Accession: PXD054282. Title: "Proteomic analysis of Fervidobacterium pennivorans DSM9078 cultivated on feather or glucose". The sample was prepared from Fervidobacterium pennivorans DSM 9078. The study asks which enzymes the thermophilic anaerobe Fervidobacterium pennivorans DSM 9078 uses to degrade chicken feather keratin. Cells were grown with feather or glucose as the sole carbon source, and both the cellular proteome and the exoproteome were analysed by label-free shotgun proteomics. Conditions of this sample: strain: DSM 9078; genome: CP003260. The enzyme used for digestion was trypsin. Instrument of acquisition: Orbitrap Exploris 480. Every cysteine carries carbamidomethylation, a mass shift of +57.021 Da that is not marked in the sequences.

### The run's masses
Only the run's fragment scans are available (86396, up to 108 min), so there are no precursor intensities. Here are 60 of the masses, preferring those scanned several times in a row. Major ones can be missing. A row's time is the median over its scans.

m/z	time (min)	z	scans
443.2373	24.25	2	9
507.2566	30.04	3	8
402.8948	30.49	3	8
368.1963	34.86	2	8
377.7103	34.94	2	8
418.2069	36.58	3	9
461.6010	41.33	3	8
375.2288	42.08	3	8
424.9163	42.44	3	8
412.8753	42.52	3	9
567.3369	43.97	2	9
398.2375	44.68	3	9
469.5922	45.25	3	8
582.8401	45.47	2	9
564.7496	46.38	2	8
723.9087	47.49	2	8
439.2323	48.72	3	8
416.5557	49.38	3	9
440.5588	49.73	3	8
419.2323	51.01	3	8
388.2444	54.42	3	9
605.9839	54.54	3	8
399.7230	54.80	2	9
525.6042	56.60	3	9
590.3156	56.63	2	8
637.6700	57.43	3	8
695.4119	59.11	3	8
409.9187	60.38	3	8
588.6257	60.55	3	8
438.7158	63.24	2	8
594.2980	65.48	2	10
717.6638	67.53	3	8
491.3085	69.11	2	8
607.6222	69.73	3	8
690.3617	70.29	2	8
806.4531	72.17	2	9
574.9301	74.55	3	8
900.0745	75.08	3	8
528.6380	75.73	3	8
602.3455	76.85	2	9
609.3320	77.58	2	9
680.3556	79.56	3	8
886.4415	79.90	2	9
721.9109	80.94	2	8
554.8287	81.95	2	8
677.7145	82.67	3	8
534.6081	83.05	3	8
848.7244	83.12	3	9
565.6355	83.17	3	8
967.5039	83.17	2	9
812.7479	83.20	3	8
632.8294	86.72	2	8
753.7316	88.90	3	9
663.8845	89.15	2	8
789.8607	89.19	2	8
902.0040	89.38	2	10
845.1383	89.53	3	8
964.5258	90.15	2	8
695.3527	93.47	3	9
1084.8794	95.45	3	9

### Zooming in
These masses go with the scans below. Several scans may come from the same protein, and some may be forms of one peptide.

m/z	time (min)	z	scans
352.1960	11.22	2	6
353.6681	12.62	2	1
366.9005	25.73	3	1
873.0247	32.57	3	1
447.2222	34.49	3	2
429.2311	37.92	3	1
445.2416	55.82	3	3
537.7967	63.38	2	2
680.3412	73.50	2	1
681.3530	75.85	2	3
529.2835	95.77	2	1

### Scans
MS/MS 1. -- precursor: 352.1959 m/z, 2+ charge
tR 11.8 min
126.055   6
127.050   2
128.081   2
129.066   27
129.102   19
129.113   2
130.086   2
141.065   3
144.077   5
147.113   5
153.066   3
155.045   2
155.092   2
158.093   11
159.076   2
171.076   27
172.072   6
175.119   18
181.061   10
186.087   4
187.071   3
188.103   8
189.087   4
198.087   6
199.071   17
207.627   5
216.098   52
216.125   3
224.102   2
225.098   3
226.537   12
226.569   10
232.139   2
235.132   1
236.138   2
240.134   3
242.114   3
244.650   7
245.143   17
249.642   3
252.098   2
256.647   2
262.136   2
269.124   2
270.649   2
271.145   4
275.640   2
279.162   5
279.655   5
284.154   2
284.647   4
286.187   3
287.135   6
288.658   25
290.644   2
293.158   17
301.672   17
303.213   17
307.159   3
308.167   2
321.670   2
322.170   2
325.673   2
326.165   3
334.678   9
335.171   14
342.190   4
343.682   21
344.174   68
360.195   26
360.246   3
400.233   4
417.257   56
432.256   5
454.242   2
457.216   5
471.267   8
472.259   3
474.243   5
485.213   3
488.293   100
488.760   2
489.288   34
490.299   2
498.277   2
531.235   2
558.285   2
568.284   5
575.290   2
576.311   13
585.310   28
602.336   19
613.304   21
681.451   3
Top candidate: TNAGGRK 0.98
From: DnaJ-like protein (Ferpe_0977, H9UC44)
Fragment assignments: 147.113 = y1 | 303.213 = y2 | 417.257 = y4 | 488.293 = y5 | 244.650 = y5 2+ | 602.336 = y6 | 301.672 = y6 2+ | 216.098 = b2 | 287.135 = b3 | 129.102 = y1-H2O | 130.086 = y1-NH3 | 286.187 = y2-NH3 | 400.233 = y4-NH3 | 471.267 = y5-NH3 | 236.138 = y5-NH3 2+ | 585.310 = y6-NH3 | 293.158 = y6-NH3 2+ | 198.087 = b2-H2O | 199.071 = b2-NH3 | 269.124 = b3-H2O | 188.103 = a2 | 343.682 = p-NH3 2+ | 129.066 = int(AG) | 158.093 = int(NA-CO) | 186.087 = int(NA) | 342.190 = int(AGGR) | 129.113 = immonium R

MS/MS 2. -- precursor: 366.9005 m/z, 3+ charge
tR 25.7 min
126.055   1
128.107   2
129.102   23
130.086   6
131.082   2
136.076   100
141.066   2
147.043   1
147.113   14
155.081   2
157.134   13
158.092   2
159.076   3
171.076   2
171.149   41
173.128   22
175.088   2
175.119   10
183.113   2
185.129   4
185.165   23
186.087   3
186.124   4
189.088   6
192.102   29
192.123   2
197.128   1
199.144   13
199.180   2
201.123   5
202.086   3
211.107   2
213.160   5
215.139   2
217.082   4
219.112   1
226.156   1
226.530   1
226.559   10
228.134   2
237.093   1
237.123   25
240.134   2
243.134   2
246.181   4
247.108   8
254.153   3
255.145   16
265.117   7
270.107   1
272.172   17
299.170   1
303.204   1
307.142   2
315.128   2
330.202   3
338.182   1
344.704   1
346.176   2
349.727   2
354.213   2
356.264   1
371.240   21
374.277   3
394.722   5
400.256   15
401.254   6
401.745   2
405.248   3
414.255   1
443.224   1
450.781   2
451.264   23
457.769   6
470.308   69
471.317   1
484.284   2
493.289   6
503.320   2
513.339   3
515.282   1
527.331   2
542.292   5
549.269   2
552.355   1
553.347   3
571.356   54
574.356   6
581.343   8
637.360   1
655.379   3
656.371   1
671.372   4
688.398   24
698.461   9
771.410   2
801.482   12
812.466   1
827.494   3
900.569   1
Top candidate: no confident match
A peptide near this m/z would explain some peaks: LASEGKLPGVK/3 at m/z 366.89, with 147.113 = y1 | 185.129 = b2 | 246.181 = y2 | 303.204 = y3 | 400.256 = y4 | 513.339 = y5 | 698.461 = y7 | 827.494 = y8

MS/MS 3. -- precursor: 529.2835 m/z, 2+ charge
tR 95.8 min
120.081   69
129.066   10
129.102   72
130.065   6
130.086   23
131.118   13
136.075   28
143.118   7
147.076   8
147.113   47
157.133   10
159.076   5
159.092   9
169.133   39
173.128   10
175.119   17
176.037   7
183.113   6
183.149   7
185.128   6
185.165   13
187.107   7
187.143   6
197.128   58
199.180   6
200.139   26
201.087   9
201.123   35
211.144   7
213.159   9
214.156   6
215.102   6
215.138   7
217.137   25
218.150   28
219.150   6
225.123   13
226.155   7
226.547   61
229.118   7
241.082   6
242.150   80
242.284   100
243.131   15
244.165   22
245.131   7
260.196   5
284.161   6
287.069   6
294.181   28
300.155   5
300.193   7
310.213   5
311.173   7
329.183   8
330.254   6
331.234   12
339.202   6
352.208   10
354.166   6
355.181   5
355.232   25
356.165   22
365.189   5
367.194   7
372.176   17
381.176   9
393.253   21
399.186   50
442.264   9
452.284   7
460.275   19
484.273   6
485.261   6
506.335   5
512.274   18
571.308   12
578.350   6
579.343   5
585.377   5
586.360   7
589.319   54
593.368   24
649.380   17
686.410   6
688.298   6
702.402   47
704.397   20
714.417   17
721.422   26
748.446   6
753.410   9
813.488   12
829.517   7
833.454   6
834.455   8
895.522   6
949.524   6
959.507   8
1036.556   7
Top candidate: (pyro)-QIMLEELAK 0.99
From: DnaJ-like protein (Ferpe_0977, H9UC44)
Fragment assignments: 147.113 = y1 | 218.150 = y2 | 331.234 = y3 | 460.275 = y4 | 589.319 = y5 | 702.402 = y6 | 225.123 = b2 | 356.165 = b3 | 129.102 = y1-H2O | 130.086 = y1-NH3 | 200.139 = y2-H2O | 201.123 = y2-NH3 | 442.264 = y4-H2O | 571.308 = y5-H2O | 197.128 = a2 | 354.166 = int(LEE-H2O) | 372.176 = int(LEE) | 485.261 = int(LEEL)

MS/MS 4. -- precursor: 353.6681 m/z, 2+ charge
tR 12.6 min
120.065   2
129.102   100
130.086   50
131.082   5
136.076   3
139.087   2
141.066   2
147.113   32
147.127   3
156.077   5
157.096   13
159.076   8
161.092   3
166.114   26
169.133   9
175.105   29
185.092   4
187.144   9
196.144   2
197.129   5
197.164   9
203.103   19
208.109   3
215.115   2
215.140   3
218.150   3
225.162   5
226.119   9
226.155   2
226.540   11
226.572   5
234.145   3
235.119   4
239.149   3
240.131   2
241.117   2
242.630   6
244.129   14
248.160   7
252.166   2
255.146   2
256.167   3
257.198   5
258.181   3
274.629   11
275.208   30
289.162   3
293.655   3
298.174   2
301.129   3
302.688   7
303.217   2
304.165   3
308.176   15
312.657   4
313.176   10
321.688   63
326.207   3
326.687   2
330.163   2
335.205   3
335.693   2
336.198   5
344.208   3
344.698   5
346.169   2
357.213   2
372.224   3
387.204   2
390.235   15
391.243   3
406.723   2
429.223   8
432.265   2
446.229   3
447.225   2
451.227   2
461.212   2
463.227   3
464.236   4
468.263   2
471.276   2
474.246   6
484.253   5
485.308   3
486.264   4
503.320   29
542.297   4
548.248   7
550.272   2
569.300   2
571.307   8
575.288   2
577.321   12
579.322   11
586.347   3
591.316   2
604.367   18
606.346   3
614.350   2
Top candidate: MTNAGGR 0.25
From: DnaJ-like protein (Ferpe_0977, H9UC44), if the peptide is right
Fragment assignments: 289.162 = y3 | 474.246 = y5 | 575.288 = y6 | 215.115 = y2-NH3

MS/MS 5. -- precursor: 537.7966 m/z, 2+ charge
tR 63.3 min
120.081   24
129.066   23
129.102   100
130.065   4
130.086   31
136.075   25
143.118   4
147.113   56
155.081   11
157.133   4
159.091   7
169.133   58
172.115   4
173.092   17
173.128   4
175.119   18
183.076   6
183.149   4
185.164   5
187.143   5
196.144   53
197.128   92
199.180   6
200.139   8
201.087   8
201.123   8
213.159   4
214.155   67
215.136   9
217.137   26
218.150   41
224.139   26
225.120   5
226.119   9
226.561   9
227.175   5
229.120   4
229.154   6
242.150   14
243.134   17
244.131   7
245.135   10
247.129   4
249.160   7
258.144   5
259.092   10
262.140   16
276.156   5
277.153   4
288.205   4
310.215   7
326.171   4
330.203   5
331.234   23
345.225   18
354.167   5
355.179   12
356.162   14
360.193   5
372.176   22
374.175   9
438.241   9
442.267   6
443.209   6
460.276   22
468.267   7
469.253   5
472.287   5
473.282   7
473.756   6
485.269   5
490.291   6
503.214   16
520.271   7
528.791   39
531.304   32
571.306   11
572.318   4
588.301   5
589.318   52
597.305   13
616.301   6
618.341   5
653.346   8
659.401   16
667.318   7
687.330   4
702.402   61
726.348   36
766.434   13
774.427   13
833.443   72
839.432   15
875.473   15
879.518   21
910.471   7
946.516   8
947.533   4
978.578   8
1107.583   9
Against scan 3, this peptide measures about 17.03 Da heavier. The peaks in common include scan 3's y1, y2, y3, y4, y5 and y6. Shifted by that mass: scan 3's b2 to 242.150.
Top candidate: QIMLEELAK 0.99
From: DnaJ-like protein (Ferpe_0977, H9UC44)
Fragment assignments: 147.113 = y1 | 218.150 = y2 | 331.234 = y3 | 460.276 = y4 | 589.318 = y5 | 702.402 = y6 | 833.443 = y7 | 242.150 = b2 | 129.102 = y1-H2O | 130.086 = y1-NH3 | 200.139 = y2-H2O | 201.123 = y2-NH3 | 442.267 = y4-H2O | 571.306 = y5-H2O | 224.139 = b2-H2O | 225.120 = b2-NH3 | 355.179 = b3-H2O | 356.162 = b3-NH3 | 468.267 = b4-H2O | 597.305 = b5-H2O | 726.348 = b6-H2O | 839.432 = b7-H2O | 910.471 = b8-H2O | 214.155 = a2 | 528.791 = p-H2O 2+ | 243.134 = int(LE) | 259.092 = int(EE) | 354.167 = int(LEE-H2O) | 372.176 = int(LEE) | 374.175 = int(MLE) | 503.214 = int(MLEE)

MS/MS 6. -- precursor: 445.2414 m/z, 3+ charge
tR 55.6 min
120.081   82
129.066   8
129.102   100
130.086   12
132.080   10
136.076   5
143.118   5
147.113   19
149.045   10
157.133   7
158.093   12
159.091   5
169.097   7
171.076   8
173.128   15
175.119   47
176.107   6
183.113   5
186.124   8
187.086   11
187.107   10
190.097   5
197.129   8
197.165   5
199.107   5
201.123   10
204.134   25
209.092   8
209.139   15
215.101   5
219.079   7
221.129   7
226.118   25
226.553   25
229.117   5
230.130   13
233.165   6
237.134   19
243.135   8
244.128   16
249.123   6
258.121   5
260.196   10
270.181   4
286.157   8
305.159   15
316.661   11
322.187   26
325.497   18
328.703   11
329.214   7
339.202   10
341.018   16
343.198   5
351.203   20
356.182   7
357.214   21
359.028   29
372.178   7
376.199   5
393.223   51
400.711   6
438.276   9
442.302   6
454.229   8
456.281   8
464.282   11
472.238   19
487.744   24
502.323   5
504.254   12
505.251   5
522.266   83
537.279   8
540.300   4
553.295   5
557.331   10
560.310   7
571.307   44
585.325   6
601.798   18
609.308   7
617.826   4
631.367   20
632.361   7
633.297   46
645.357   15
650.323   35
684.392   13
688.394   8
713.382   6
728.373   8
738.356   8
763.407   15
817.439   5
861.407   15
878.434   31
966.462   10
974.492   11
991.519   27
Top candidate: VDKLDIQEAFR 0.99
From: DnaJ-like protein (Ferpe_0977, H9UC44)
Fragment assignments: 175.119 = y1 | 322.187 = y2 | 393.223 = y3 | 522.266 = y4 | 650.323 = y5 | 763.407 = y6 | 878.434 = y7 | 991.519 = y8 | 560.310 = y9 2+ | 617.826 = y10 2+ | 215.101 = b2 | 343.198 = b3 | 456.281 = b4 | 571.307 = b5 | 286.157 = b5 2+ | 684.392 = b6 | 158.093 = y1-NH3 | 305.159 = y2-NH3 | 376.199 = y3-NH3 | 504.254 = y4-H2O | 633.297 = y5-NH3 | 316.661 = y5-H2O 2+ | 861.407 = y7-NH3 | 974.492 = y8-NH3 | 609.308 = y10-NH3 2+ | 553.295 = b5-H2O | 187.107 = a2 | 201.123 = int(LD-CO) | 229.117 = int(LD) | 244.128 = int(DK) | 357.214 = int(DKL) | 472.238 = int(DKLD) | 120.081 = immonium F

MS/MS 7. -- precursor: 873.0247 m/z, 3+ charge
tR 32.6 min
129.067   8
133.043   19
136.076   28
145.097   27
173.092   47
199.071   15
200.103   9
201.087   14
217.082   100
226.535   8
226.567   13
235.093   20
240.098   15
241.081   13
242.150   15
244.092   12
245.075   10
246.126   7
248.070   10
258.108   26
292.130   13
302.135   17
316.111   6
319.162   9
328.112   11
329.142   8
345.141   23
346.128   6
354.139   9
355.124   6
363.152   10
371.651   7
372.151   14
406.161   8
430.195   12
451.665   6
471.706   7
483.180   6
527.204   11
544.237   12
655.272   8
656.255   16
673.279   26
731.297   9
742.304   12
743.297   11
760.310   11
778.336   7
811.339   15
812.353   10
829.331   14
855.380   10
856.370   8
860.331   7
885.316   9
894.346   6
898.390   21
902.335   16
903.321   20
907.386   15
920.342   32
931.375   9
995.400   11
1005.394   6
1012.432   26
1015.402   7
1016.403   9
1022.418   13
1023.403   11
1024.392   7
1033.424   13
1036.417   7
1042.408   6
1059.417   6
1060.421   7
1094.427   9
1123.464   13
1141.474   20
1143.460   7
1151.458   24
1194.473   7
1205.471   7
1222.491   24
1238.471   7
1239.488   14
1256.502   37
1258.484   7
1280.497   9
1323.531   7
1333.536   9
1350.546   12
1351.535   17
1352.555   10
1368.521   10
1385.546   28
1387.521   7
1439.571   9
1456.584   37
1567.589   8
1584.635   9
Top candidate: TAEQNESCIQAEDENSREYQES 0.99
From: DnaJ-like protein (Ferpe_0977, H9UC44)
Fragment assignments: 235.093 = y2 | 363.152 = y3 | 898.390 = y7 | 1012.432 = y8 | 1141.474 = y9 | 1256.502 = y10 | 1385.546 = y11 | 1456.584 = y12 | 1584.635 = y13 | 173.092 = b2 | 302.135 = b3 | 430.195 = b4 | 544.237 = b5 | 673.279 = b6 | 760.310 = b7 | 920.342 = b8 | 1033.424 = b9 | 217.082 = y2-H2O | 345.141 = y3-H2O | 346.128 = y3-NH3 | 995.400 = y8-NH3 | 1123.464 = y9-H2O | 1239.488 = y10-NH3 | 1368.521 = y11-NH3 | 527.204 = b5-NH3 | 655.272 = b6-H2O | 656.255 = b6-NH3 | 742.304 = b7-H2O | 902.335 = b8-H2O | 903.321 = b8-NH3 | 1016.403 = b9-NH3 | 145.097 = a2 | 200.103 = int(QA) | 201.087 = int(AE) | 240.098 = int(EQ-H2O) | 242.150 = int(IQ) | 244.092 = int(NE) | 245.075 = int(ED) | 248.070 = int(SC) | 258.108 = int(EQ) | 292.130 = int(YQ) | 316.111 = int(AED) | 354.139 = int(EQN-H2O) | 372.151 = int(EQN) | 133.043 = immonium C(cam) | 136.076 = immonium Y

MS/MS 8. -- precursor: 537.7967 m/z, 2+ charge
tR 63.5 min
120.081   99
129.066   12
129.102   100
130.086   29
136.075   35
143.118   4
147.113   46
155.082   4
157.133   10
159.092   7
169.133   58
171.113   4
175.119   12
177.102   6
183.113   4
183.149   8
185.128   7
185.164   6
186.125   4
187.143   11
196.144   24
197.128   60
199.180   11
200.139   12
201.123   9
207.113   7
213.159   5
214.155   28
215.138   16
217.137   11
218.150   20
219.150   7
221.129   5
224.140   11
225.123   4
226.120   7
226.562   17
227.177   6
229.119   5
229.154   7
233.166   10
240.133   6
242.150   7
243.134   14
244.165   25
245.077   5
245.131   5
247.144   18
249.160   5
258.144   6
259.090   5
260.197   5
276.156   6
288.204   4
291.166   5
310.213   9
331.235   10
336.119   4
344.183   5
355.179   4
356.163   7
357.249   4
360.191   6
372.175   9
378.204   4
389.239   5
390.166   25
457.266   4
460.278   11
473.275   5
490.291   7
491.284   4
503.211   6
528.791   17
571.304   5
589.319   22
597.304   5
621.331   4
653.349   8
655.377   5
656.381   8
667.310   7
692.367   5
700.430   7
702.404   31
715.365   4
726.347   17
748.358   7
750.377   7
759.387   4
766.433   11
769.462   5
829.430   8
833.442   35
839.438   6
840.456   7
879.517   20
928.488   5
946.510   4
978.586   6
The same precursor as scan 5 and at about the same time. Shared peaks include scan 5's b2, y1, y2, y3, y4, y5, y6 and y7.
Top candidate: QIMLEELAK 0.99
From: DnaJ-like protein (Ferpe_0977, H9UC44)
Fragment assignments: 147.113 = y1 | 218.150 = y2 | 331.235 = y3 | 460.278 = y4 | 589.319 = y5 | 702.404 = y6 | 833.442 = y7 | 242.150 = b2 | 928.488 = b8 | 129.102 = y1-H2O | 130.086 = y1-NH3 | 200.139 = y2-H2O | 201.123 = y2-NH3 | 571.304 = y5-H2O | 224.140 = b2-H2O | 225.123 = b2-NH3 | 355.179 = b3-H2O | 356.163 = b3-NH3 | 597.304 = b5-H2O | 726.347 = b6-H2O | 839.438 = b7-H2O | 214.155 = a2 | 528.791 = p-H2O 2+ | 372.175 = int(LEE)

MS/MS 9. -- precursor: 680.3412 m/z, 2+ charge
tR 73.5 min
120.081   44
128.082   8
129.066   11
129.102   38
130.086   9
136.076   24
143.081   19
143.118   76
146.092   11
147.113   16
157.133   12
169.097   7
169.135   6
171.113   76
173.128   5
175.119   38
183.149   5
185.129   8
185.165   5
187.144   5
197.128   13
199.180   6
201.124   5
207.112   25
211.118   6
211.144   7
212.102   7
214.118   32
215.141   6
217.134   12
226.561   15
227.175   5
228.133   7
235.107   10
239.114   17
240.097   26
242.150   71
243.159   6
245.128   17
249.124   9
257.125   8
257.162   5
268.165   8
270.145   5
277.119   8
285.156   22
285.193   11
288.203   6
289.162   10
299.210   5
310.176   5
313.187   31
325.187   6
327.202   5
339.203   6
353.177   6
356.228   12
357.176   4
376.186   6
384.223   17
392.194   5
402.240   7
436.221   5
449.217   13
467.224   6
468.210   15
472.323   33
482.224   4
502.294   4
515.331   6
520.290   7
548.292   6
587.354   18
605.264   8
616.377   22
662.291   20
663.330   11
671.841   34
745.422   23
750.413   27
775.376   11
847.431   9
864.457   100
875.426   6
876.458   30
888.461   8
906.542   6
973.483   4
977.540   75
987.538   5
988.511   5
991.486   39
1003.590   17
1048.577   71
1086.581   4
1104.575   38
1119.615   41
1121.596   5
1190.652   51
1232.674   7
Top candidate: none found
A peptide near this m/z would explain some peaks: AVAAAINYDALIR/2 at m/z 680.88, with 171.113 = b2 | 175.119 = y1 | 242.150 = b3 | 288.203 = y2 | 313.187 = b4 | 384.223 = b5 | 472.323 = y4 | 587.354 = y5 | 750.413 = y6 | 864.457 = y7 | 977.540 = y8 | 1048.577 = y9 | 1119.615 = y10 | 1190.652 = y11

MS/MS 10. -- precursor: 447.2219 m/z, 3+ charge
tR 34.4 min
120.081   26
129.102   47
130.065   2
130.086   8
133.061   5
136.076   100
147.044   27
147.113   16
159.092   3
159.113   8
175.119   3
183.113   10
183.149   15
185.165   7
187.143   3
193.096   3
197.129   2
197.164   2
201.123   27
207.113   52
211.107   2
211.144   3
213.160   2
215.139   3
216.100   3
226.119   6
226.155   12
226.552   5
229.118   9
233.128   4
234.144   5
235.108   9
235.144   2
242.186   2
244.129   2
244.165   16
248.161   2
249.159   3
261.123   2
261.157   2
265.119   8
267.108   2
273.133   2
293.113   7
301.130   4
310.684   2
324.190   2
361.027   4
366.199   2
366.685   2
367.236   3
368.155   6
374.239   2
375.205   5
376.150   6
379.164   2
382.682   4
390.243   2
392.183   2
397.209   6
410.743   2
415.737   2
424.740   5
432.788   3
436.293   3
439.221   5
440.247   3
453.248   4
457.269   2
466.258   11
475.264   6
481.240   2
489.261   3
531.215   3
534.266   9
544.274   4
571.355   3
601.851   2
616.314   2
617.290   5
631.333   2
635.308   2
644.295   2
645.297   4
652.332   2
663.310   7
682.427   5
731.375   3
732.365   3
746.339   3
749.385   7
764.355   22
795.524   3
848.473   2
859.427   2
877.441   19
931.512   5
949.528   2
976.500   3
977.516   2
Top candidate: AYEVLTEHYSK 0.99
From: DnaJ-like protein (Ferpe_0977, H9UC44)
Fragment assignments: 147.113 = y1 | 234.144 = y2 | 397.209 = y3 | 534.266 = y4 | 663.310 = y5 | 764.355 = y6 | 382.682 = y6 2+ | 877.441 = y7 | 439.221 = y7 2+ | 976.500 = y8 | 235.108 = b2 | 129.102 = y1-H2O | 130.086 = y1-NH3 | 645.297 = y5-H2O | 746.339 = y6-H2O | 859.427 = y7-H2O | 544.274 = y9-H2O 2+ | 207.113 = a2 | 368.155 = int(TEH) | 392.183 = int(YEV) | 481.240 = int(LTEH) | 531.215 = int(TEHY) | 136.076 = immonium Y

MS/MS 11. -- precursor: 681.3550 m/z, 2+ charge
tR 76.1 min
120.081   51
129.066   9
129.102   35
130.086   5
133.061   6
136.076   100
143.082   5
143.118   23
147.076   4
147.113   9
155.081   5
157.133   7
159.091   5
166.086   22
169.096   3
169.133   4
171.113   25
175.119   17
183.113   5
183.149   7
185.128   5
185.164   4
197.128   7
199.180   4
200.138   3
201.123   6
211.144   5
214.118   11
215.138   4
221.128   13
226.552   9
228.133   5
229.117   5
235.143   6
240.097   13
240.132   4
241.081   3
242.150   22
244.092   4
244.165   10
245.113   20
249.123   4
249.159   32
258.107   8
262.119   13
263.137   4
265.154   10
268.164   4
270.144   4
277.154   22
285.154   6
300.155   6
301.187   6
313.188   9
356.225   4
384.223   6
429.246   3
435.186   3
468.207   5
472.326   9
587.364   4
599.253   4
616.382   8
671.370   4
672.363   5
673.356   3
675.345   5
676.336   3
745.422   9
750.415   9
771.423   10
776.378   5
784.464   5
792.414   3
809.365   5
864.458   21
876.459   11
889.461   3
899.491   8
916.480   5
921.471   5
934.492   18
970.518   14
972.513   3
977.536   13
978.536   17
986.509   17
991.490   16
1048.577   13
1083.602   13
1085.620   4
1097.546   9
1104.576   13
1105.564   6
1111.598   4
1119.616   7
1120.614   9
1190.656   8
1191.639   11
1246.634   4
Top candidate: no reliable match
A peptide near this m/z would explain some peaks: IYLADIEIQGPK/2 at m/z 680.38, with 147.113 = y1 | 244.165 = y2 | 277.154 = b2 | 301.187 = y3 | 429.246 = y4 | 671.370 = y6 | 970.518 = y9 | 1083.602 = y10

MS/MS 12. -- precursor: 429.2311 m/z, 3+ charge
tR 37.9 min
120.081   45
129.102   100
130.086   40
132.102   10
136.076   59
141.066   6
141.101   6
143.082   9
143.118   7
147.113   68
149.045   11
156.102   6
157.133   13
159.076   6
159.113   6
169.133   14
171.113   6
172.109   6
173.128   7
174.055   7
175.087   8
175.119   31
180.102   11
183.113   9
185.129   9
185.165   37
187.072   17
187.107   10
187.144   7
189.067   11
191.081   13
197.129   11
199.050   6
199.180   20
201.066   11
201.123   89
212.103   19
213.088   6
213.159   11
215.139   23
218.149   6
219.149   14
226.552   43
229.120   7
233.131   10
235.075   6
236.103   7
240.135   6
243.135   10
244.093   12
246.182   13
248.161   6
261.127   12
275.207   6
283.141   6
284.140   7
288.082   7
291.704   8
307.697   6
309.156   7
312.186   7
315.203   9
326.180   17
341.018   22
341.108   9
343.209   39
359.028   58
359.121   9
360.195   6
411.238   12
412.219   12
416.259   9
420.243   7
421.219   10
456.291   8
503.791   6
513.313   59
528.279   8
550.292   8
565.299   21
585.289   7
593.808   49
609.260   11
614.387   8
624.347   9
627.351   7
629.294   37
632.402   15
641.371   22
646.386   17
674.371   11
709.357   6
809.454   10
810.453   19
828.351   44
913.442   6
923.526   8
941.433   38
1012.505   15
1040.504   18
Top candidate: VSERYYELVK 0.90
From: DnaJ-like protein (Ferpe_0977, H9UC44)
Fragment assignments: 147.113 = y1 | 246.182 = y2 | 550.292 = y8 2+ | 593.808 = y9 2+ | 187.107 = b2 | 1040.504 = b8 | 129.102 = y1-H2O | 130.086 = y1-NH3 | 585.289 = y9-NH3 2+ | 309.156 = b5-H2O 2+ | 159.113 = a2 | 1012.505 = a8 | 136.076 = immonium Y

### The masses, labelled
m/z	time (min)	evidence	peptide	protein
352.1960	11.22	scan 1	TNAGGRK	DnaJ-like protein (H9UC44)
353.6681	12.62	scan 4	MTNAGGR (only a guess)	DnaJ-like protein (H9UC44), if the peptide is right
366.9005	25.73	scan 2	unassigned	-
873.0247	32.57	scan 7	TAEQNESCIQAEDENSREYQES	DnaJ-like protein (H9UC44)
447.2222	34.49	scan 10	AYEVLTEHYSK	DnaJ-like protein (H9UC44)
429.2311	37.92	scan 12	VSERYYELVK	DnaJ-like protein (H9UC44)
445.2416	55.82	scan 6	VDKLDIQEAFR	DnaJ-like protein (H9UC44)
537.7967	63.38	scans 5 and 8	QIMLEELAK	DnaJ-like protein (H9UC44)
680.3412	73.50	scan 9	unassigned	-
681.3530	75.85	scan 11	unassigned	-
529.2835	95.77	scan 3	(pyro)-QIMLEELAK	DnaJ-like protein (H9UC44)

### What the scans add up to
- Scans 1, 3, 5, 6, 7, 8, 10 and 12: 6 peptides of DnaJ-like protein (Ferpe_0977, H9UC44). These scans cover residues 2-8, 86-107, 118-128, 141-150 and 163-182 of its 184 residues. Scan 4 may belong here too.